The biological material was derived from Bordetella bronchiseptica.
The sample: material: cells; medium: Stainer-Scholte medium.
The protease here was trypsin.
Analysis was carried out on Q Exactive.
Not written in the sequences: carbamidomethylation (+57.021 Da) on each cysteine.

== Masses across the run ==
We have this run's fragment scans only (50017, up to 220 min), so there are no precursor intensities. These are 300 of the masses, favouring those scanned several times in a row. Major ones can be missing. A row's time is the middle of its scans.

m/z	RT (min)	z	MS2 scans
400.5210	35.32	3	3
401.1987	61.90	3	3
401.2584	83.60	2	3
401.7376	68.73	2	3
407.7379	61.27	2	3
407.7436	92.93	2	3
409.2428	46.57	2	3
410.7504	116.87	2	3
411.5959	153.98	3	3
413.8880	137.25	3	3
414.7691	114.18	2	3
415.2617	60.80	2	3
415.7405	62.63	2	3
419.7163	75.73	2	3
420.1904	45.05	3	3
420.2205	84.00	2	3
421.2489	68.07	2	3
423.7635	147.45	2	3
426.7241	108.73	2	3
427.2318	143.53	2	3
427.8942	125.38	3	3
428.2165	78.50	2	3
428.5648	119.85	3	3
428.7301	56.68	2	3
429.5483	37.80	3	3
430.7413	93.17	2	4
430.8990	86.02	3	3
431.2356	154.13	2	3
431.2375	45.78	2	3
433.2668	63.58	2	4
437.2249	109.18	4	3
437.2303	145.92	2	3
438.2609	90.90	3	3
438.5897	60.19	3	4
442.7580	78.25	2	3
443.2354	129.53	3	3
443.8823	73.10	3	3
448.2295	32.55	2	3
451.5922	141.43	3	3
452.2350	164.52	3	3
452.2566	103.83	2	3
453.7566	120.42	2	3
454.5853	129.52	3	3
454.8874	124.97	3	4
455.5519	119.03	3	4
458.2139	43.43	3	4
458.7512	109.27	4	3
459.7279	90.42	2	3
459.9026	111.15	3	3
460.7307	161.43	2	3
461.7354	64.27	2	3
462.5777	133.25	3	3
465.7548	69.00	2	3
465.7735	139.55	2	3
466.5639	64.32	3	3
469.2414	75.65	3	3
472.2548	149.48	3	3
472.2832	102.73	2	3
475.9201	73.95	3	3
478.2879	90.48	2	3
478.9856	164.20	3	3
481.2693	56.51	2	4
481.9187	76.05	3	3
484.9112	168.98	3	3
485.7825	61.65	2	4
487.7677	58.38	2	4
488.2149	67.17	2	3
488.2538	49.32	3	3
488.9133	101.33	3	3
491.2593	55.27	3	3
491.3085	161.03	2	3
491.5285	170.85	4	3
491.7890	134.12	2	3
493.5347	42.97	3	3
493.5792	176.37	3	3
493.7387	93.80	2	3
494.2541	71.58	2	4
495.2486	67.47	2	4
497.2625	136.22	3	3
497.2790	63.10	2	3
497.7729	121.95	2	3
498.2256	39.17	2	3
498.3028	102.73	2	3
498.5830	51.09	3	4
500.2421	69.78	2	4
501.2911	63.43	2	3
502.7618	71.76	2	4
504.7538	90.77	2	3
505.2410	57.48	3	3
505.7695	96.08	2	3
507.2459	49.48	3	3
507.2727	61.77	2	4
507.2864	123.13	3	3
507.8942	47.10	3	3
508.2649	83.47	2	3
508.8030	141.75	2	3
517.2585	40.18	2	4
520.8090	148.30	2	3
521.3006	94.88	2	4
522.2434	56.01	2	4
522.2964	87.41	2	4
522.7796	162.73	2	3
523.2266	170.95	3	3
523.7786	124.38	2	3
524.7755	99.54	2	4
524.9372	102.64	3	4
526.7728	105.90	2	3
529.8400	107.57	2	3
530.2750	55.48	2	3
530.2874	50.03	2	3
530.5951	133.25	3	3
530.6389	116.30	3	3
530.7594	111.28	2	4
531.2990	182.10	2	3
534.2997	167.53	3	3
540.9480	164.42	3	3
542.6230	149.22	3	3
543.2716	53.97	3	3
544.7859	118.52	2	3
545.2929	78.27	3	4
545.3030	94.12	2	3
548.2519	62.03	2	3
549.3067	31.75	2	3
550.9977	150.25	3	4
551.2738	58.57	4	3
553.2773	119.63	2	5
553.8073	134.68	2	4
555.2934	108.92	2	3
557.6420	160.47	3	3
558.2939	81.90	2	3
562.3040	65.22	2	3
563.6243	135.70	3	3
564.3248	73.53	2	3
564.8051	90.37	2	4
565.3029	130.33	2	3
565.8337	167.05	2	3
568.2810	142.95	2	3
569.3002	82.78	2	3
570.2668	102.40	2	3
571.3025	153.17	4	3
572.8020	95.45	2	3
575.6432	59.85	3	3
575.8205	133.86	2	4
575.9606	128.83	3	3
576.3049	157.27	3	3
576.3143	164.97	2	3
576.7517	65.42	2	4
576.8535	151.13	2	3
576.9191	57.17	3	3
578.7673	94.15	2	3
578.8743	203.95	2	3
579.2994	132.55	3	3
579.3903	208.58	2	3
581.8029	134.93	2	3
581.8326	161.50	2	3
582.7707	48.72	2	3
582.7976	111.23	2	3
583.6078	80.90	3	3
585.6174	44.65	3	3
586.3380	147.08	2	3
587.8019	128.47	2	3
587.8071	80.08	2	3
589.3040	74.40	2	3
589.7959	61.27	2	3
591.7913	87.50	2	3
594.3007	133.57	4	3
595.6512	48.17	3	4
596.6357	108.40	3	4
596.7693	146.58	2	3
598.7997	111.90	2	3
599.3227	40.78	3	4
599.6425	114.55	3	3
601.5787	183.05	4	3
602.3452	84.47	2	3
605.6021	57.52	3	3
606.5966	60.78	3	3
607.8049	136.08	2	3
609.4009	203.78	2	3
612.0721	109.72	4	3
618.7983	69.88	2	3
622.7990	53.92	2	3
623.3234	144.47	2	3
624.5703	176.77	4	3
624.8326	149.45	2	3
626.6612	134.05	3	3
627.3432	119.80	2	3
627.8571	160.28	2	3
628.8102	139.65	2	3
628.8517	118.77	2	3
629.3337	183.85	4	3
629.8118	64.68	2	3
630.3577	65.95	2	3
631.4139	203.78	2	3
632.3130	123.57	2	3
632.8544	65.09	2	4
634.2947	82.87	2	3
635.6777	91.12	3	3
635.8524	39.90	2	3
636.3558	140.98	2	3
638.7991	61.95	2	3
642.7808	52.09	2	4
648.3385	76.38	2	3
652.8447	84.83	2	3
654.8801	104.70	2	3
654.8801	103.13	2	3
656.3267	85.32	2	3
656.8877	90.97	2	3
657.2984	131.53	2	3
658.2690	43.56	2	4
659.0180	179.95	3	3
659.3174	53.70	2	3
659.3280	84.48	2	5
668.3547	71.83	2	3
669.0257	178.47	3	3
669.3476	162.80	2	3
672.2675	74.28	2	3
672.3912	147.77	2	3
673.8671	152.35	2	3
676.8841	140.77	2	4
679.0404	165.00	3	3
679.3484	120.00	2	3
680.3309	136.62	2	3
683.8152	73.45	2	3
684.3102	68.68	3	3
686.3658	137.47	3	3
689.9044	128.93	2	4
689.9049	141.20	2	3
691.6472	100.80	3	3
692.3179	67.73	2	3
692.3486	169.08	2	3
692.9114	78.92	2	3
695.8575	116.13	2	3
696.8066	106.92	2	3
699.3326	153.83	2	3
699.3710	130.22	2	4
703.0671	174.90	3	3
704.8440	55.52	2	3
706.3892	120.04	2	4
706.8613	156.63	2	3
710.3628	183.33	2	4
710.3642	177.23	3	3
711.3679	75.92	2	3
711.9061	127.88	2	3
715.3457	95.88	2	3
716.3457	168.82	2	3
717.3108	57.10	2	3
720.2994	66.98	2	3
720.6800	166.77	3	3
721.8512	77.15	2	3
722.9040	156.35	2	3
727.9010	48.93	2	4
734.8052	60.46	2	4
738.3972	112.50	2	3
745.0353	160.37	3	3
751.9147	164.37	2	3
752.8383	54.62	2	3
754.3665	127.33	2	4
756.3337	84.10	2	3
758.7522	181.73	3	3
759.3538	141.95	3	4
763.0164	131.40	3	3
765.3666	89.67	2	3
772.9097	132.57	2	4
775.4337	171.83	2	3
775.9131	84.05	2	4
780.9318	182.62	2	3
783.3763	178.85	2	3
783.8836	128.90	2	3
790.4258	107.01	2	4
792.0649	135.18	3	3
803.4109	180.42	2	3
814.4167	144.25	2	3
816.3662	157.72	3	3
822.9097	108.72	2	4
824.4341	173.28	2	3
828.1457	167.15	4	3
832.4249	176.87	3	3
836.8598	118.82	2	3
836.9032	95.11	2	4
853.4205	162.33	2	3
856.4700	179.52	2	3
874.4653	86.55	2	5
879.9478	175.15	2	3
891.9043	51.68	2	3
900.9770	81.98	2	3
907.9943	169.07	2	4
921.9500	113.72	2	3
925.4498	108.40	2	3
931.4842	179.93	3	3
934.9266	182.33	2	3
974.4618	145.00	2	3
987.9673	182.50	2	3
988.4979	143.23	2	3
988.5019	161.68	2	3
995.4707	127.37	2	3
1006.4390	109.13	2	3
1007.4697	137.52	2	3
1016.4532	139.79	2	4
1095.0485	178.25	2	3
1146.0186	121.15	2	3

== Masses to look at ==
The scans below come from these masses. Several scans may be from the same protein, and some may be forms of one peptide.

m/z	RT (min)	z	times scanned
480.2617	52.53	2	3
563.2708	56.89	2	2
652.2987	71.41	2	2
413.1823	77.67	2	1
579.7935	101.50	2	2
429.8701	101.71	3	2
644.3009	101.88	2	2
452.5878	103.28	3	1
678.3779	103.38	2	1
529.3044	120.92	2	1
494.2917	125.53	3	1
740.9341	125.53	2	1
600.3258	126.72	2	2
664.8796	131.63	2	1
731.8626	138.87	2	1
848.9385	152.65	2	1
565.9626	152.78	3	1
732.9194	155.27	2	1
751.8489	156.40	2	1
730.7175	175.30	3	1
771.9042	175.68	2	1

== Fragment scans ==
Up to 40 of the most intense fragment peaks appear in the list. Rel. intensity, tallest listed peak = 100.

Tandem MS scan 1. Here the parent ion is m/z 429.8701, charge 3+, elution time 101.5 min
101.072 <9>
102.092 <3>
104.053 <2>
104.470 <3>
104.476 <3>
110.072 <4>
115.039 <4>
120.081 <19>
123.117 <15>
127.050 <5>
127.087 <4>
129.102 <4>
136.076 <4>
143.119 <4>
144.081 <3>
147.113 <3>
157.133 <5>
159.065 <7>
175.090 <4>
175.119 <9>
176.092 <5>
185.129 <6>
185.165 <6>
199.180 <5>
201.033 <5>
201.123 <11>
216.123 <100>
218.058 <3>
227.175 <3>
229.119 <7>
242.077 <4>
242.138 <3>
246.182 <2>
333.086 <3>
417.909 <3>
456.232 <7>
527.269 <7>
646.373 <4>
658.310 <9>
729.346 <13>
ID: GCDLIAMASHGR
Assignment confidence: confident
Source protein: Universal stress family protein (L490_2472, A0ABR4RI98)
Annotation: 175.119 is y1 +R, 456.232 is y4 +SHG, 527.269 is y5 +A, 658.310 is y6 +M, 729.346 is y7 +A, 218.058 is b2 +GC, 333.086 is b3 +D, 104.053 is immonium M, 110.072 is immonium H

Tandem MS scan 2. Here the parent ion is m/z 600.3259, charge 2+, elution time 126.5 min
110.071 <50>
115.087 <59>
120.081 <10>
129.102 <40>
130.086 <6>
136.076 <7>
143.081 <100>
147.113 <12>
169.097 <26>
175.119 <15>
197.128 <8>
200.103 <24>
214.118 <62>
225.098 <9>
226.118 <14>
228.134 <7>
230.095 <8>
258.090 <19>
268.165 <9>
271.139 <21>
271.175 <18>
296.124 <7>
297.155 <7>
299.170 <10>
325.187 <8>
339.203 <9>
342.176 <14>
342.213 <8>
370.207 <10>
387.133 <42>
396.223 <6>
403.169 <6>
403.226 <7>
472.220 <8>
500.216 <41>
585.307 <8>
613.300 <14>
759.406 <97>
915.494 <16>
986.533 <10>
ID: AAAAGVPCELLK
Assignment confidence: confident
Source protein: Universal stress family protein (L490_2472, A0ABR4RI98)
Annotation: 147.113 is y1 +K, 759.406 is y6, 915.494 is y8 +GV, 986.533 is y9 +A, 143.081 is b2 +AA, 214.118 is b3 +A, 342.176 is b5 +AG, 129.102 is y1-18, 130.086 is y1-17, 115.087 is a2, 197.128 is int. VP, 200.103 is int. AAG, 228.134 is int. AGV, 230.095 is int. PC-28, 258.090 is int. PC, 271.139 is int. AAAG, 299.170 is int. AAGV, 325.187 is int. AGVP, 387.133 is int. PCE, 500.216 is int. PCEL, 613.300 is int. PCELL

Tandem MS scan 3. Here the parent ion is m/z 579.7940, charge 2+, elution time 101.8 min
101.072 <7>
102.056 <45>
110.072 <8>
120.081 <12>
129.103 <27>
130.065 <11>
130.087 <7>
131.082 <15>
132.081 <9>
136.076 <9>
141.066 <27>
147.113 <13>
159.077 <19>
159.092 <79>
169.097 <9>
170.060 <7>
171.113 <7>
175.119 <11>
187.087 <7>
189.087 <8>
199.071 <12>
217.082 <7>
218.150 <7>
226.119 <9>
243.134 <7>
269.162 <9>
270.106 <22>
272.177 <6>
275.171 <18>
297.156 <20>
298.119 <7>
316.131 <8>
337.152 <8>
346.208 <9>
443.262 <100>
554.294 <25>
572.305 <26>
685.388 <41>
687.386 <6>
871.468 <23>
ID: ASEWLEPAGAK
Assignment confidence: confident
Source protein: Universal stress family protein (L490_2472, A0ABR4RI98)
Annotation: 147.113 is y1 +K, 218.150 is y2 +A, 275.171 is y3 +G, 346.208 is y4 +A, 443.262 is y5 +P, 572.305 is y6 +E, 685.388 is y7 +L, 871.468 is y8 +W, 159.077 is b2 +AS, 129.103 is y1-18, 130.087 is y1-17, 554.294 is y6-18, 141.066 is b2-18, 270.106 is b3-18, 131.082 is a2, 169.097 is int. PA, 189.087 is int. SE-28, 199.071 is int. SE-18, 217.082 is int. SE, 226.119 is int. PAG, 243.134 is int. LE, 297.156 is int. PAGA, 298.119 is int. EW-18, 316.131 is int. EW, 102.056 is immonium E, 159.092 is immonium W

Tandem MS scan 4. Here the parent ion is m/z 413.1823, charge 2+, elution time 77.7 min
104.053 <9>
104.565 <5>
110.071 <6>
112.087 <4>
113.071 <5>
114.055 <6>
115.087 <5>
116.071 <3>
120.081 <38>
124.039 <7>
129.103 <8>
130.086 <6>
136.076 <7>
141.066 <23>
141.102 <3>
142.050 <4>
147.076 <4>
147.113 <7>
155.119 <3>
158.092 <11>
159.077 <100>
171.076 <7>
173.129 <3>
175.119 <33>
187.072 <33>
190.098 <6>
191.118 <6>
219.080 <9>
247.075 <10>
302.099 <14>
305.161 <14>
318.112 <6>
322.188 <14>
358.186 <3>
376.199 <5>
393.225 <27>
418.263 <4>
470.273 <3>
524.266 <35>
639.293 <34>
ID: DADMAFR
Assignment confidence: confident
Source protein: Universal stress family protein (L490_2472, A0ABR4RI98)
Annotation: 175.119 is y1 +R, 322.188 is y2 +F, 393.225 is y3 +A, 524.266 is y4 +M, 639.293 is y5 +D, 187.072 is b2 +DA, 302.099 is b3 +D, 158.092 is y1-17, 305.161 is y2-17, 376.199 is y3-17, 159.077 is a2, 219.080 is int. DM-28, 247.075 is int. DM, 318.112 is int. ADM, 104.053 is immonium M, 112.087 is immonium R-17, 120.081 is immonium F

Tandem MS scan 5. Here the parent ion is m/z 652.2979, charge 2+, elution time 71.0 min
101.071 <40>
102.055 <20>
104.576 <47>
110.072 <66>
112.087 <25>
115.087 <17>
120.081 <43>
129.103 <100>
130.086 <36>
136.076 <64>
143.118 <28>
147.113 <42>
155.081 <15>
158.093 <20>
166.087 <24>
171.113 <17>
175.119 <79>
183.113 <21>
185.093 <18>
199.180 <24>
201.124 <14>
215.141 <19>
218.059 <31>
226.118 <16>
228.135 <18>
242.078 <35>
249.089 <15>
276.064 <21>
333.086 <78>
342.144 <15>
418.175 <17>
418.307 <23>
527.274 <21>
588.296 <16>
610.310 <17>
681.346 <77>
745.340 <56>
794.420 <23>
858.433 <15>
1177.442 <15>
Against scan 1, the neutral mass is about 15.99 Da heavier. Recurring here: that scan's b2, b3, y1 and y5. Moved by the same mass: scan 1's y7 to 745.340.
ID: GCDLIAM(ox)ASHGR
Assignment confidence: confident
Source protein: Universal stress family protein (L490_2472, A0ABR4RI98)
Annotation: 175.119 is y1 +R, 527.274 is y5, 745.340 is y7 +AM(ox), 858.433 is y8 +I, 218.059 is b2 +GC, 333.086 is b3 +D, 158.093 is y1-17, 610.310 is y6-64, 681.346 is y7-64, 110.072 is immonium H, 112.087 is immonium R-17

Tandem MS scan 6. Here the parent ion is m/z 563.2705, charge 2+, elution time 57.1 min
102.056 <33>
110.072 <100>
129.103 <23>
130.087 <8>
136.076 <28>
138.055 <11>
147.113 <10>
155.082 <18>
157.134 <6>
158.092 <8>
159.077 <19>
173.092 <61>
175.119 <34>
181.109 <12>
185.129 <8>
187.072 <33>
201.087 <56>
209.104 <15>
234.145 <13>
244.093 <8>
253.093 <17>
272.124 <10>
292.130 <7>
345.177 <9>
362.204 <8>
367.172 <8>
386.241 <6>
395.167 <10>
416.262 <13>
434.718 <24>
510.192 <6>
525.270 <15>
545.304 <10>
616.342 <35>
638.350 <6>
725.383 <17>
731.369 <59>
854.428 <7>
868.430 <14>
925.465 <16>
ID: DAAHDAEAAVR
Assignment confidence: confident
Source protein: MerR HTH family regulatory protein (L490_1840, A0ABR4RC65)
Annotation: 175.119 is y1 +R, 416.262 is y4 +AAV, 545.304 is y5 +E, 616.342 is y6 +A, 731.369 is y7 +D, 868.430 is y8 +H, 434.718 is y8^2+, 187.072 is b2 +DA, 395.167 is b4 +AH, 510.192 is b5 +D, 158.092 is y1-17, 159.077 is a2, 367.172 is a4, 181.109 is int. AH-28, 209.104 is int. AH, 253.093 is int. HD, 102.056 is immonium E, 110.072 is immonium H
Probable second peptide in the scan: AEAESLYQSK, charge 2, m/z 563.27; its peaks: 147.113 is y1, 201.087 is b2, 234.145 is y2, 272.124 is b3, 362.204 is y3, 525.270 is y4, 638.350 is y5, 725.383 is y6, 854.428 is y7, 925.465 is y8

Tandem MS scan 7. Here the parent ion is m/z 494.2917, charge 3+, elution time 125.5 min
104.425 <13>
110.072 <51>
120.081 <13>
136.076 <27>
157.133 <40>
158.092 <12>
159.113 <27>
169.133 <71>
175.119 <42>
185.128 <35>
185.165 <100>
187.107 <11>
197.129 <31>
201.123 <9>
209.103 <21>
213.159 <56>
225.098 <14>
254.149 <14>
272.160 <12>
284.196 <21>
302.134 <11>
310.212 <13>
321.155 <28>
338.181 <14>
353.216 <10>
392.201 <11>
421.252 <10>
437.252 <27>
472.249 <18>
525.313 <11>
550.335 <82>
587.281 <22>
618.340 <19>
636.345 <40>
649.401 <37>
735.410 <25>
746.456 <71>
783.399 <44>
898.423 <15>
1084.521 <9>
ID: VLAHSQVPVLVYR
Assignment confidence: confident
Source protein: Universal stress family protein (L490_2472, A0ABR4RI98)
Annotation: 175.119 is y1 +R, 338.181 is y2 +Y, 437.252 is y3 +V, 550.335 is y4 +L, 649.401 is y5 +V, 746.456 is y6 +P, 213.159 is b2 +VL, 284.196 is b3 +A, 421.252 is b4 +H, 636.345 is b6 +SQ, 735.410 is b7 +V, 158.092 is y1-17, 321.155 is y2-17, 618.340 is b6-18, 185.165 is a2, 157.133 is int. LA-28, 169.133 is int. VP-28, 185.128 is int. LA, 197.129 is int. VP, 209.103 is int. AH, 225.098 is int. HS, 310.212 is int. PVL, 110.072 is immonium H, 136.076 is immonium Y
Probable second peptide in the scan: VLALSVDPVDSHTK, charge 3, m/z 494.27; its peaks: 472.249 is y4, 587.281 is y5, 783.399 is y7, 898.423 is y8, 1084.521 is y10

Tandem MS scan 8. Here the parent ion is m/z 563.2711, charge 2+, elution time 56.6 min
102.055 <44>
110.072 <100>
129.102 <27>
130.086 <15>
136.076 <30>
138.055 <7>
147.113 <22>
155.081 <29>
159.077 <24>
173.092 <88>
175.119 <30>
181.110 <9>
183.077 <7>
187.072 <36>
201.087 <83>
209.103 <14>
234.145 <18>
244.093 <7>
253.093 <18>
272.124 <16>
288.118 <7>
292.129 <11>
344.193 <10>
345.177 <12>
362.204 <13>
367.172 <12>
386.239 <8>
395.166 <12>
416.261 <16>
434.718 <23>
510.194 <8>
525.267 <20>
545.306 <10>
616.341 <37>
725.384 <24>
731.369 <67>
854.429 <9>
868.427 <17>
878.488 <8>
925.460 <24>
The same precursor as scan 6. Recurring here: that scan's b5, y1, y4, y5, y6, y7, y8 and y8^2+.
ID: DAAHDAEAAVR
Assignment confidence: fairly confident
Source protein: MerR HTH family regulatory protein (L490_1840, A0ABR4RC65)
Annotation: 175.119 is y1 +R, 416.261 is y4 +AAV, 545.306 is y5 +E, 616.341 is y6 +A, 731.369 is y7 +D, 868.427 is y8 +H, 434.718 is y8^2+, 187.072 is b2 +DA, 395.166 is b4 +AH, 510.194 is b5 +D, 159.077 is a2, 367.172 is a4, 102.055 is immonium E, 110.072 is immonium H
Probable second peptide in the scan: AEAESLYQSK, charge 2, m/z 563.27; its peaks: 147.113 is y1, 201.087 is b2, 234.145 is y2, 272.124 is b3, 362.204 is y3, 525.267 is y4, 725.384 is y6, 854.429 is y7, 925.460 is y8

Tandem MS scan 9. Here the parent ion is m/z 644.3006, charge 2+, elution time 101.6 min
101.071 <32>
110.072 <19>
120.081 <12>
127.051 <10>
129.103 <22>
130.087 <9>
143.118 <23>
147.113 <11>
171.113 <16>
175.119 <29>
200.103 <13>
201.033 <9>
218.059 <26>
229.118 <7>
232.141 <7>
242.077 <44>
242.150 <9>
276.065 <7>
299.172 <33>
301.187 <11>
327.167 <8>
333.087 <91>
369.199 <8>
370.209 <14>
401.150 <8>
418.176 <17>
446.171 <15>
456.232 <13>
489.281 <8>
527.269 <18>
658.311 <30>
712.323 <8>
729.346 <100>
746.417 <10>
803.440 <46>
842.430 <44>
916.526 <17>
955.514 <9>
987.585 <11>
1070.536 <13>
Same neutral mass as scan 1, in a different charge state and at about the same time. The peaks in common include scan 1's b2, b3, y1, y4, y5, y6 and y7.
ID: GCDLIAMASHGR
Assignment confidence: confident
Source protein: Universal stress family protein (L490_2472, A0ABR4RI98)
Annotation: 175.119 is y1 +R, 232.141 is y2 +G, 369.199 is y3 +H, 456.232 is y4 +S, 527.269 is y5 +A, 658.311 is y6 +M, 729.346 is y7 +A, 842.430 is y8 +I, 955.514 is y9 +L, 1070.536 is y10 +D, 218.059 is b2 +GC, 333.087 is b3 +D, 446.171 is b4 +L, 712.323 is y7-17, 418.176 is a4, 229.118 is int. DL, 276.065 is int. CD, 110.072 is immonium H

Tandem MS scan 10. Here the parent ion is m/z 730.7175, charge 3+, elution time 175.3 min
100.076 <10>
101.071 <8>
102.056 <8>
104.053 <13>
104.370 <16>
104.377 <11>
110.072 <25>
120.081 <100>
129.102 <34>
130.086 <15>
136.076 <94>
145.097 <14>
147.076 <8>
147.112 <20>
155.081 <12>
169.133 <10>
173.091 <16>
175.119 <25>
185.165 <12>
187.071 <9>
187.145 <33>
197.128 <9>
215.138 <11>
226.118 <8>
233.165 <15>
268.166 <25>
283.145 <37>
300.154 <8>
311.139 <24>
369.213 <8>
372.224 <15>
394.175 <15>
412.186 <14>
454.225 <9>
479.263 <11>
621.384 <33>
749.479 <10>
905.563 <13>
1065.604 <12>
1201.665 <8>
ID: YFTIGEVSDLCGVKPHVLR
Assignment confidence: fairly confident
Source protein: MerR HTH family regulatory protein (L490_1840, A0ABR4RC65)
Annotation: 175.119 is y1 +R, 621.384 is y5, 749.479 is y6 +K, 905.563 is y8 +GV, 1065.604 is y9 +C, 311.139 is b2 +YF, 412.186 is b3 +T, 394.175 is b3-18, 283.145 is a2, 187.071 is int. GE, 187.145 is int. TI-28, 197.128 is int. TI-18, 215.138 is int. TI, 300.154 is int. IGE, 102.056 is immonium E, 110.072 is immonium H, 120.081 is immonium F, 136.076 is immonium Y

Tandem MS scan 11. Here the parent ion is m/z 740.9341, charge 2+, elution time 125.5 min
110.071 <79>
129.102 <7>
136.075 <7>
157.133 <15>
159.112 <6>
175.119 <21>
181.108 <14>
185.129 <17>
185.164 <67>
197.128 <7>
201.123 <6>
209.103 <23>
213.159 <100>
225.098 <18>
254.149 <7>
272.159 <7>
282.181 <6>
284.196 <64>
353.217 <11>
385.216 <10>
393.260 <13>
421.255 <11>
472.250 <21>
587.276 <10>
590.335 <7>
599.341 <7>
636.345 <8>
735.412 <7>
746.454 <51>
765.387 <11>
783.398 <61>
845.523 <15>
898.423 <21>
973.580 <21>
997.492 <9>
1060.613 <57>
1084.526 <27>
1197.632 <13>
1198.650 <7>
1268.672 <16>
Same neutral mass as scan 7, at another charge and at about the same time. Recurring here: that scan's b2, b3, b4, b6, b7, y1 and y6.
ID: VLAHSQVPVLVYR
Assignment confidence: confident
Source protein: Universal stress family protein (L490_2472, A0ABR4RI98)
Annotation: 175.119 is y1 +R, 746.454 is y6, 845.523 is y7 +V, 973.580 is y8 +Q, 1060.613 is y9 +S, 599.341 is y10^2+ +H, 213.159 is b2 +VL, 284.196 is b3 +A, 421.255 is b4 +H, 636.345 is b6 +SQ, 735.412 is b7 +V, 590.335 is y10-18^2+, 185.164 is a2, 393.260 is a4, 157.133 is int. LA-28, 181.108 is int. AH-28, 185.129 is int. LA, 197.128 is int. VP, 209.103 is int. AH, 225.098 is int. HS, 110.071 is immonium H, 136.075 is immonium Y
Probable second peptide in the scan: VLALSVDPVDSHTK, charge 2, m/z 740.90; its peaks: 385.216 is y3, 472.250 is y4, 587.276 is y5, 783.398 is y7, 898.423 is y8, 997.492 is y9, 1084.526 is y10

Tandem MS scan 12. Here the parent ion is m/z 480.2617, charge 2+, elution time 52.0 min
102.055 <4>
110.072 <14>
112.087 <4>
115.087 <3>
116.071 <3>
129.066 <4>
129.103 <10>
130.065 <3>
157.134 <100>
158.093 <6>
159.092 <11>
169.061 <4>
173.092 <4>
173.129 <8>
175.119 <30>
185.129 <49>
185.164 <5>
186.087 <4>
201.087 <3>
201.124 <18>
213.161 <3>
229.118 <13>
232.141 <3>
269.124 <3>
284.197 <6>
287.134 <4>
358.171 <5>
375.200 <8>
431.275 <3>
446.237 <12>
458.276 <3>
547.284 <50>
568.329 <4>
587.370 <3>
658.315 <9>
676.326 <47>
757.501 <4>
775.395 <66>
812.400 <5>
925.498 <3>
ID: AIVETAAER
Assignment confidence: confident
Source protein: Universal stress family protein (L490_2472, A0ABR4RI98)
Annotation: 175.119 is y1 +R, 375.200 is y3 +AE, 446.237 is y4 +A, 547.284 is y5 +T, 676.326 is y6 +E, 775.395 is y7 +V, 185.129 is b2 +AI, 284.197 is b3 +V, 158.093 is y1-17, 287.134 is y2-17, 358.171 is y3-17, 658.315 is y6-18, 157.134 is a2, 173.092 is int. TA, 185.164 is int. IV-28, 201.087 is int. AE, 201.124 is int. VE-28, 213.161 is int. IV, 229.118 is int. VE, 102.055 is immonium E, 112.087 is immonium R-17

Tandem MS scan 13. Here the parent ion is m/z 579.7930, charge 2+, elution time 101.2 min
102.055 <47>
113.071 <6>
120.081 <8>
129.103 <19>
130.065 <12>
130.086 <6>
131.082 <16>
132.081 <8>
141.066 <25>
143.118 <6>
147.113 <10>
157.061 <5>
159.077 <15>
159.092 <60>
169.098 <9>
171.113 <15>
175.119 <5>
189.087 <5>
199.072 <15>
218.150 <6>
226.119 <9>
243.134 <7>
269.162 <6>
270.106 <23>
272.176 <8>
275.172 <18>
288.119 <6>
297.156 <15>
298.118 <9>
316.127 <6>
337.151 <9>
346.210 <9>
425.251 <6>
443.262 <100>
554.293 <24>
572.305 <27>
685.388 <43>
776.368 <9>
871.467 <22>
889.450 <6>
Same precursor as scan 3. Recurring here: scan 3's y1, y2, y3, y4, y5, y6, y7 and y8.
ID: ASEWLEPAGAK
Assignment confidence: confident
Source protein: Universal stress family protein (L490_2472, A0ABR4RI98)
Annotation: 147.113 is y1 +K, 218.150 is y2 +A, 275.172 is y3 +G, 346.210 is y4 +A, 443.262 is y5 +P, 572.305 is y6 +E, 685.388 is y7 +L, 871.467 is y8 +W, 159.077 is b2 +AS, 288.119 is b3 +E, 129.103 is y1-18, 130.086 is y1-17, 554.293 is y6-18, 141.066 is b2-18, 270.106 is b3-18, 131.082 is a2, 169.098 is int. PA, 226.119 is int. PAG, 243.134 is int. LE, 297.156 is int. PAGA, 298.118 is int. EW-18, 316.127 is int. EW, 102.055 is immonium E, 159.092 is immonium W

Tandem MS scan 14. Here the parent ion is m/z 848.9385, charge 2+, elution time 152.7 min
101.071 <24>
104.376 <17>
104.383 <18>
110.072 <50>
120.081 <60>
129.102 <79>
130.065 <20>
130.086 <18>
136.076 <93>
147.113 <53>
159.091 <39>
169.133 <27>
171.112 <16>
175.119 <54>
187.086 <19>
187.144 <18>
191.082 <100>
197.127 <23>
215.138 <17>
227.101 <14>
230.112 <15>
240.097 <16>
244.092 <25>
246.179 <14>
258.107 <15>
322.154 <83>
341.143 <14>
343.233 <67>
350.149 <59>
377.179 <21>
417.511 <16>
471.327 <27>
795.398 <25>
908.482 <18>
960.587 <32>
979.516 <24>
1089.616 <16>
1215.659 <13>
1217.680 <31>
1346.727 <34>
ID: YWEQEFTQLKPVK isolated at M+1
Assignment confidence: confident
Source protein: MerR HTH family regulatory protein (L490_1840, A0ABR4RC65)
Annotation: 147.113 is y1 +K, 246.179 is y2 +V, 343.233 is y3 +P, 471.327 is y4 +K, 960.587 is y8, 1089.616 is y9 +E, 1217.680 is y10 +Q, 1346.727 is y11 +E, 350.149 is b2 +YW, 129.102 is y1-18, 130.086 is y1-17, 322.154 is a2, 169.133 is int. PV-28, 197.127 is int. PV, 230.112 is int. TQ, 240.097 is int. EQ-18, 258.107 is int. EQ, 377.179 is int. FTQ, 101.071 is immonium Q, 120.081 is immonium F, 136.076 is immonium Y, 159.091 is immonium W

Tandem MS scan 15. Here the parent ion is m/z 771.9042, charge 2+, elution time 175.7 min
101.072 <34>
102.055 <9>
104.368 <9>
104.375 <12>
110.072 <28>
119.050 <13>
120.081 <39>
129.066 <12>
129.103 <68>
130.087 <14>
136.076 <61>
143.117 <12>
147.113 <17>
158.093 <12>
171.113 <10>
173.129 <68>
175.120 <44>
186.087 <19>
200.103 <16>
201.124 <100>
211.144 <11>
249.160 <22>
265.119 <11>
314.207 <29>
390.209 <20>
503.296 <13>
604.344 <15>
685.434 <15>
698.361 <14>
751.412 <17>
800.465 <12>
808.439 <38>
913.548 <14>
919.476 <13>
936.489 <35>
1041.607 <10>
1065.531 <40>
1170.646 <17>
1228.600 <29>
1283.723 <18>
ID: SLLYEQGFTISGAR isolated at M+1
Assignment confidence: confident
Source protein: MerR HTH family regulatory protein (L490_1840, A0ABR4RC65)
Annotation: 175.120 is y1 +R, 390.209 is y4 +SGA, 503.296 is y5 +I, 604.344 is y6 +T, 751.412 is y7 +F, 808.439 is y8 +G, 936.489 is y9 +Q, 1065.531 is y10 +E, 1228.600 is y11 +Y, 201.124 is b2 +SL, 314.207 is b3 +L, 158.093 is y1-17, 919.476 is y9-17, 173.129 is a2, 129.066 is int. GA, 186.087 is int. QG, 101.072 is immonium Q, 102.055 is immonium E, 120.081 is immonium F, 136.076 is immonium Y

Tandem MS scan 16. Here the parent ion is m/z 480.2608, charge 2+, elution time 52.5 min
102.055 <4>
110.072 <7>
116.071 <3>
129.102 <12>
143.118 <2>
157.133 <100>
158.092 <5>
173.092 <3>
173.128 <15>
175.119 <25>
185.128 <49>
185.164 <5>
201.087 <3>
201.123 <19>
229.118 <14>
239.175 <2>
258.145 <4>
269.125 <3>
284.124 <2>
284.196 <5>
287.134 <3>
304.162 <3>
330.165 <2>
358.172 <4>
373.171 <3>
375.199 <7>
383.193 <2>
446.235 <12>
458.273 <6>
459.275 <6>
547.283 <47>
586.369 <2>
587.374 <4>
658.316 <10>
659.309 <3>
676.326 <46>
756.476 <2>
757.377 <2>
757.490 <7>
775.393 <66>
Same precursor as scan 12. Shared peaks include scan 12's b2, b3, y1, y3, y4, y5, y6 and y7.
ID: AIVETAAER
Assignment confidence: confident
Source protein: Universal stress family protein (L490_2472, A0ABR4RI98)
Annotation: 175.119 is y1 +R, 304.162 is y2 +E, 375.199 is y3 +A, 446.235 is y4 +A, 547.283 is y5 +T, 676.326 is y6 +E, 775.393 is y7 +V, 185.128 is b2 +AI, 284.196 is b3 +V, 158.092 is y1-17, 287.134 is y2-17, 358.172 is y3-17, 658.316 is y6-18, 757.377 is y7-18, 157.133 is a2, 173.092 is int. TA, 201.087 is int. AE, 201.123 is int. VE-28, 229.118 is int. VE, 330.165 is int. VET, 373.171 is int. ETAA, 102.055 is immonium E

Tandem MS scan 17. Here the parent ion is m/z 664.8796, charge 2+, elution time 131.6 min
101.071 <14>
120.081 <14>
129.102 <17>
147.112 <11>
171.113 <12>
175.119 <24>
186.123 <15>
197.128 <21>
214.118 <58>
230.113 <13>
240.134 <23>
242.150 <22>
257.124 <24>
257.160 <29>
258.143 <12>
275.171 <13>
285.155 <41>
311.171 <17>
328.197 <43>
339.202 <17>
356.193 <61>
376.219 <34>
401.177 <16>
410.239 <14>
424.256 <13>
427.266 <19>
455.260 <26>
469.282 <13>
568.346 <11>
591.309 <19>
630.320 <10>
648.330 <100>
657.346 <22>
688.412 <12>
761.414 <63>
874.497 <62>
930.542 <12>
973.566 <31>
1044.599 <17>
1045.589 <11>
ID: GGVAAVLLGSQTQK
Assignment confidence: confident
Source protein: Universal stress family protein (L490_2472, A0ABR4RI98)
Annotation: 147.112 is y1 +K, 275.171 is y2 +Q, 376.219 is y3 +T, 591.309 is y5 +SQ, 648.330 is y6 +G, 761.414 is y7 +L, 874.497 is y8 +L, 973.566 is y9 +V, 1044.599 is y10 +A, 214.118 is b3 +GGV, 285.155 is b4 +A, 356.193 is b5 +A, 455.260 is b6 +V, 568.346 is b7 +L, 129.102 is y1-18, 257.160 is y2-18, 258.143 is y2-17, 630.320 is y6-18, 186.123 is a3, 328.197 is a5, 427.266 is a6, 171.113 is int. VA, 230.113 is int. QT, 242.150 is int. VAA, 101.071 is immonium Q

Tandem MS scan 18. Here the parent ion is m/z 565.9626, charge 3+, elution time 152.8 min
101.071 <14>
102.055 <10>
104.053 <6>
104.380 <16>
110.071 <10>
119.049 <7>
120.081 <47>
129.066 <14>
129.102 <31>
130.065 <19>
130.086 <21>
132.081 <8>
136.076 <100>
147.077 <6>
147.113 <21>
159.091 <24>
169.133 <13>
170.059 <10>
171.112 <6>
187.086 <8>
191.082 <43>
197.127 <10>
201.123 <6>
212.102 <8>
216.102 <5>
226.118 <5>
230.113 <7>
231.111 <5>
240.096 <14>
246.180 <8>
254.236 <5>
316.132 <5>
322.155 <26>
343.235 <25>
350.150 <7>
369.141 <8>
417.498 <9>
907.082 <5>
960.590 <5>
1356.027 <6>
ID: YWEQEFTQLKPVK
Assignment confidence: fairly confident
Source protein: MerR HTH family regulatory protein (L490_1840, A0ABR4RC65)
Annotation: 147.113 is y1 +K, 246.180 is y2 +V, 343.235 is y3 +P, 960.590 is y8, 350.150 is b2 +YW, 129.102 is y1-18, 130.086 is y1-17, 322.155 is a2, 169.133 is int. PV-28, 197.127 is int. PV, 212.102 is int. TQ-18, 230.113 is int. TQ, 101.071 is immonium Q, 102.055 is immonium E, 120.081 is immonium F, 136.076 is immonium Y, 159.091 is immonium W

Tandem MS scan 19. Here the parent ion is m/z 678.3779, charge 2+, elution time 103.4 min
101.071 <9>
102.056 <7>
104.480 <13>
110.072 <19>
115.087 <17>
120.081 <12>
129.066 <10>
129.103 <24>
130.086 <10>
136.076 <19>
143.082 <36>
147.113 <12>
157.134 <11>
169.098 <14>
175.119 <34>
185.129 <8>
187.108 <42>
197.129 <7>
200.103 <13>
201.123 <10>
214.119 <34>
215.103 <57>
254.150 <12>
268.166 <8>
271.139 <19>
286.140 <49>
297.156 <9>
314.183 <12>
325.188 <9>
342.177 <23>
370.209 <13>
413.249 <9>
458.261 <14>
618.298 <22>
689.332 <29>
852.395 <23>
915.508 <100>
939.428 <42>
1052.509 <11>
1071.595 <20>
Compared with scan 2, the neutral mass is about 156.10 Da heavier. Recurring here: scan 2's b2, b3 and b5. Moved by the same mass: that scan's y6 to 915.508 (y7 here), y8 to 1071.595 (y9 here).
ID: AAAAGVPCELLKR
Assignment confidence: confident
Source protein: Universal stress family protein (L490_2472, A0ABR4RI98)
Annotation: 175.119 is y1 +R, 915.508 is y7, 458.261 is y7^2+, 1071.595 is y9 +GV, 143.082 is b2 +AA, 214.119 is b3 +A, 342.177 is b5 +AG, 115.087 is a2, 314.183 is a5, 200.103 is int. AAG, 254.150 is int. GVP, 271.139 is int. AAAG, 325.188 is int. AGVP, 102.056 is immonium E

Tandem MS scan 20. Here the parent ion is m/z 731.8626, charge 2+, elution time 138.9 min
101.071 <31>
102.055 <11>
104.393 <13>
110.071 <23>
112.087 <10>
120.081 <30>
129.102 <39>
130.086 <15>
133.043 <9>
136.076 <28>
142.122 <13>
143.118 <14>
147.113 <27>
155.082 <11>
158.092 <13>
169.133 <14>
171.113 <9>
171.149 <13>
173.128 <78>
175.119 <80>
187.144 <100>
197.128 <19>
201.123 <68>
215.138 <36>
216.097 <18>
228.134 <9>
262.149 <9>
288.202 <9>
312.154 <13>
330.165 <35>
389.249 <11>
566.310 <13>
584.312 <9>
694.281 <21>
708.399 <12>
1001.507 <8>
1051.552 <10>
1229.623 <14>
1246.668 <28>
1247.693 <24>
ID: AGETLALLGESGCGK
Assignment confidence: tentative
Source protein: ABC transporter, ATP-binding protein YejF (L490_1597, A0ABR4RDT5), if the peptide is right
Annotation: 147.113 is y1 +K, 694.281 is y7, 129.102 is y1-18, 130.086 is y1-17, 101.071 is a2, 102.055 is immonium E, 133.043 is immonium C(cam)

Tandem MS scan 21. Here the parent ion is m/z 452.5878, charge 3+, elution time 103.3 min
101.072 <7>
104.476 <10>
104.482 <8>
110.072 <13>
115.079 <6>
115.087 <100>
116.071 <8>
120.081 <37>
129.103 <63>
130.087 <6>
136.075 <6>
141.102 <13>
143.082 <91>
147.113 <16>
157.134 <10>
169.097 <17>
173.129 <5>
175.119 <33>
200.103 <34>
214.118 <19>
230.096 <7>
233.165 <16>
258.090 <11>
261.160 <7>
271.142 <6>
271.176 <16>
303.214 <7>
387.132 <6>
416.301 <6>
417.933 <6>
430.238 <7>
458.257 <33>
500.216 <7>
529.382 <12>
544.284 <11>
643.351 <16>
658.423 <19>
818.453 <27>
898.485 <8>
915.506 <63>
The same neutral mass as scan 19, in a different charge state and at about the same time. Shared peaks include scan 19's b2, b3, y1, y7 and y7^2+.
ID: AAAAGVPCELLKR
Assignment confidence: confident
Source protein: Universal stress family protein (L490_2472, A0ABR4RI98)
Annotation: 175.119 is y1 +R, 303.214 is y2 +K, 416.301 is y3 +L, 529.382 is y4 +L, 658.423 is y5 +E, 818.453 is y6 +C, 915.506 is y7 +P, 458.257 is y7^2+, 143.082 is b2 +AA, 214.118 is b3 +A, 898.485 is y7-17, 115.087 is a2, 200.103 is int. AAG, 230.096 is int. PC-28, 258.090 is int. PC, 271.142 is int. AAAG, 387.132 is int. PCE, 500.216 is int. PCEL

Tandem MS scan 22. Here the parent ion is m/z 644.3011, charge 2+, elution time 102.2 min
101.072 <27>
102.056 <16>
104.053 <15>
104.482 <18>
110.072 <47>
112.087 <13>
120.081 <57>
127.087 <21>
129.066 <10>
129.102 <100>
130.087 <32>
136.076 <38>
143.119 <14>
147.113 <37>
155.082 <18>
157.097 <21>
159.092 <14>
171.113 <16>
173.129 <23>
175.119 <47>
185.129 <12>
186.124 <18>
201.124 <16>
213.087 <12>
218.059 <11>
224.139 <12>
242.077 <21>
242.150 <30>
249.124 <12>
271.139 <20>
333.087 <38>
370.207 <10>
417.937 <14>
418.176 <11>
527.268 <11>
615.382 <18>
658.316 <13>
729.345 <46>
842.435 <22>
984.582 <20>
Same neutral mass as scan 1, at another charge. The peaks in common include scan 1's b2, b3, y1, y5, y6 and y7.
ID: GCDLIAMASHGR
Assignment confidence: confident
Source protein: Universal stress family protein (L490_2472, A0ABR4RI98)
Annotation: 175.119 is y1 +R, 527.268 is y5, 658.316 is y6 +M, 729.345 is y7 +A, 842.435 is y8 +I, 218.059 is b2 +GC, 333.087 is b3 +D, 104.053 is immonium M, 110.072 is immonium H, 112.087 is immonium R-17

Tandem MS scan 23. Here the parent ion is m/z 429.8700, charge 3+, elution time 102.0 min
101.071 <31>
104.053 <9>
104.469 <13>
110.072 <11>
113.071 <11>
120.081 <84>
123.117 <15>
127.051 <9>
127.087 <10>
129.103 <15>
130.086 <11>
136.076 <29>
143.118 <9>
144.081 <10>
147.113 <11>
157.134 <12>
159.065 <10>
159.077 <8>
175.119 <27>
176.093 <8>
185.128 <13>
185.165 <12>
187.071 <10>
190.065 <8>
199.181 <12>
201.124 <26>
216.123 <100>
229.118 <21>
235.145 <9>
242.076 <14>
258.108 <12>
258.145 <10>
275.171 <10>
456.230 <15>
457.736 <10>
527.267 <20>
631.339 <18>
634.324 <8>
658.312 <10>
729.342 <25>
The same precursor as scan 1. The peaks in common include that scan's y1, y4, y5, y6 and y7.
ID: GCDLIAMASHGR
Assignment confidence: fairly confident
Source protein: Universal stress family protein (L490_2472, A0ABR4RI98)
Annotation: 175.119 is y1 +R, 456.230 is y4 +SHG, 527.267 is y5 +A, 658.312 is y6 +M, 729.342 is y7 +A, 190.065 is a2, 104.053 is immonium M, 110.072 is immonium H

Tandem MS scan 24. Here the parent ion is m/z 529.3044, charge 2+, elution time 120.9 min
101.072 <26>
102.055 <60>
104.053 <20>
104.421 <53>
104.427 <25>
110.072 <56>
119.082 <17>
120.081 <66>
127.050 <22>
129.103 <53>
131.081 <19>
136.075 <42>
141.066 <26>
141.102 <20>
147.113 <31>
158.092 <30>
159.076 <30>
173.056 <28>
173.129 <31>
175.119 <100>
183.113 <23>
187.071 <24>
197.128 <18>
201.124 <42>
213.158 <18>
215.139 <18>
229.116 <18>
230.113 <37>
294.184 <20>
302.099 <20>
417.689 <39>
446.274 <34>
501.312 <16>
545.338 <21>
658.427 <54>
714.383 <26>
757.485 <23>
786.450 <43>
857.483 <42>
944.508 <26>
ID: LSAGELQALR
Assignment confidence: fairly confident
Source protein: MerR HTH family regulatory protein (L490_1840, A0ABR4RC65)
Annotation: 175.119 is y1 +R, 786.450 is y7, 857.483 is y8 +A, 944.508 is y9 +S, 201.124 is b2 +LS, 158.092 is y1-17, 183.113 is b2-18, 173.129 is a2, 101.072 is immonium Q, 102.055 is immonium E
Probable second peptide in the scan: GDEVIVLTGR, charge 2, m/z 529.80; its peaks: 173.056 is b2, 302.099 is b3, 446.274 is y4, 545.338 is y5, 658.427 is y6

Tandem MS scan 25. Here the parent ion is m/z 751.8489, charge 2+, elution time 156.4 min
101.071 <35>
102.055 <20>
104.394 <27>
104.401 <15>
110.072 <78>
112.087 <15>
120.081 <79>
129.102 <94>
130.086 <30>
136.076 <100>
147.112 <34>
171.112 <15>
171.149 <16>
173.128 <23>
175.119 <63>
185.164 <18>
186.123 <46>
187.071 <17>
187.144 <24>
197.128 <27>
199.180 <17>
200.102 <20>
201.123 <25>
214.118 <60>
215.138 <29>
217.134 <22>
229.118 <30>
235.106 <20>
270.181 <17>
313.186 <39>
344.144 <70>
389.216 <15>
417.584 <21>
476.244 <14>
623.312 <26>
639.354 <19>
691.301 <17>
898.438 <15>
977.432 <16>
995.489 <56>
ID: IDDYPFQFSGGQK isolated at M+1
Assignment confidence: confident
Source protein: ABC transporter, ATP-binding protein YejF (L490_1597, A0ABR4RDT5)
Annotation: 147.112 is y1 +K, 389.216 is y4 +GGQ, 476.244 is y5 +S, 623.312 is y6 +F, 898.438 is y8 +FQ, 995.489 is y9 +P, 229.118 is b2 +ID, 344.144 is b3 +D, 129.102 is y1-18, 130.086 is y1-17, 201.123 is a2, 101.071 is immonium Q, 120.081 is immonium F, 136.076 is immonium Y

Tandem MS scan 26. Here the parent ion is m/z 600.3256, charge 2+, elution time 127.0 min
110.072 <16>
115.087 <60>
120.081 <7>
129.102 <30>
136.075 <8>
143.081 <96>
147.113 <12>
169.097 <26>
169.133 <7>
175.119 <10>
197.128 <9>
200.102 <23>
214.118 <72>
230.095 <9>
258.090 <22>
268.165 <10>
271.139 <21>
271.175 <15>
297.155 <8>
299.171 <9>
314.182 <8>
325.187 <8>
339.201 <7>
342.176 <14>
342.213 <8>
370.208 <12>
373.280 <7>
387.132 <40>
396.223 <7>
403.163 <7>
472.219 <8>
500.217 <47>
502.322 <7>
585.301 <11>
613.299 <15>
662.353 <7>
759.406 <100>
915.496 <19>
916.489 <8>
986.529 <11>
The same precursor as scan 2. Recurring here: scan 2's b2, b3, b5, y1, y6, y8 and y9.
ID: AAAAGVPCELLK
Assignment confidence: confident
Source protein: Universal stress family protein (L490_2472, A0ABR4RI98)
Annotation: 147.113 is y1 +K, 373.280 is y3 +LL, 502.322 is y4 +E, 662.353 is y5 +C, 759.406 is y6 +P, 915.496 is y8 +GV, 986.529 is y9 +A, 143.081 is b2 +AA, 214.118 is b3 +A, 342.176 is b5 +AG, 129.102 is y1-18, 115.087 is a2, 314.182 is a5, 169.133 is int. VP-28, 197.128 is int. VP, 200.102 is int. AAG, 230.095 is int. PC-28, 258.090 is int. PC, 271.139 is int. AAAG, 299.171 is int. AAGV, 325.187 is int. AGVP, 387.132 is int. PCE, 403.163 is int. CEL, 500.217 is int. PCEL, 613.299 is int. PCELL

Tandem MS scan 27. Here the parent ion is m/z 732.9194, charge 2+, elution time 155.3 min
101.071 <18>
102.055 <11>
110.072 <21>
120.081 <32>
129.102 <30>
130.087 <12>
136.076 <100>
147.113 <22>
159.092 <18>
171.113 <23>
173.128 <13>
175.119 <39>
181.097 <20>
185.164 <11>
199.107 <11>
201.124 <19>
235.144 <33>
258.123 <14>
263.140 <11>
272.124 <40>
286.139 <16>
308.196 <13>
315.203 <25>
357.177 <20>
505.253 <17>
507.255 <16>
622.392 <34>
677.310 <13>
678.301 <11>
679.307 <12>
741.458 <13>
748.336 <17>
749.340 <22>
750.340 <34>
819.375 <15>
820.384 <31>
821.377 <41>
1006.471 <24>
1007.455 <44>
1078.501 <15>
ID: TEPTVTTLPPIPAK
Assignment confidence: tentative
Source protein: MerR HTH family regulatory protein (L490_1840, A0ABR4RC65), if the peptide is right
Annotation: 147.113 is y1 +K, 315.203 is y3 +PA, 622.392 is y6 +PPI, 129.102 is y1-18, 130.087 is y1-17, 201.124 is y2-17, 102.055 is immonium E

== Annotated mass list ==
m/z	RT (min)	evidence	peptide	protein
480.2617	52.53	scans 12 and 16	AIVETAAER	Universal stress family protein (A0ABR4RI98)
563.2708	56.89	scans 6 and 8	DAAHDAEAAVR	MerR HTH family regulatory protein (A0ABR4RC65)
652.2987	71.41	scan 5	GCDLIAM(ox)ASHGR	Universal stress family protein (A0ABR4RI98)
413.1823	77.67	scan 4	DADMAFR	Universal stress family protein (A0ABR4RI98)
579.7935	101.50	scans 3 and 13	ASEWLEPAGAK	Universal stress family protein (A0ABR4RI98)
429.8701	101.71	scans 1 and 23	GCDLIAMASHGR	Universal stress family protein (A0ABR4RI98)
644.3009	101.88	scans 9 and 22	GCDLIAMASHGR	Universal stress family protein (A0ABR4RI98)
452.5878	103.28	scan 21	AAAAGVPCELLKR	Universal stress family protein (A0ABR4RI98)
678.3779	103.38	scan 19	AAAAGVPCELLKR	Universal stress family protein (A0ABR4RI98)
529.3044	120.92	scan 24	LSAGELQALR	MerR HTH family regulatory protein (A0ABR4RC65)
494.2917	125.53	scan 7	VLAHSQVPVLVYR	Universal stress family protein (A0ABR4RI98)
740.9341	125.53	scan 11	VLAHSQVPVLVYR	Universal stress family protein (A0ABR4RI98)
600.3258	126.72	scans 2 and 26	AAAAGVPCELLK	Universal stress family protein (A0ABR4RI98)
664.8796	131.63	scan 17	GGVAAVLLGSQTQK	Universal stress family protein (A0ABR4RI98)
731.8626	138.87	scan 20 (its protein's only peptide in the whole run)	AGETLALLGESGCGK (uncertain)	ABC transporter, ATP-binding protein YejF (A0ABR4RDT5), if the peptide is right (rests on one peptide)
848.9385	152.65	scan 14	YWEQEFTQLKPVK isolated at M+1	MerR HTH family regulatory protein (A0ABR4RC65)
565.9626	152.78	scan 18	YWEQEFTQLKPVK	MerR HTH family regulatory protein (A0ABR4RC65)
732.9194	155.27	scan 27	TEPTVTTLPPIPAK (uncertain)	MerR HTH family regulatory protein (A0ABR4RC65), if the peptide is right
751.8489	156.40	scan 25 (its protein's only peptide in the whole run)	IDDYPFQFSGGQK isolated at M+1	ABC transporter, ATP-binding protein YejF (A0ABR4RDT5) (rests on one peptide)
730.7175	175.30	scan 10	YFTIGEVSDLCGVKPHVLR	MerR HTH family regulatory protein (A0ABR4RC65)
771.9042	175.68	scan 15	SLLYEQGFTISGAR isolated at M+1	MerR HTH family regulatory protein (A0ABR4RC65)

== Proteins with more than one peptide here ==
- Scans 1, 2, 3, 4, 5, 7, 9, 11, 12, 13, 16, 17, 19, 21, 22, 23 and 26: 8 peptides of Universal stress family protein (L490_2472, A0ABR4RI98). These scans cover residues 67-145 of its 145 residues.
- Scans 6, 8, 10, 14, 15, 18 and 24: 5 peptides of MerR HTH family regulatory protein (L490_1840, A0ABR4RC65). These scans cover residues 19-50, 71-84 and 92-112 of its 136 residues. Scan 27 may belong here too.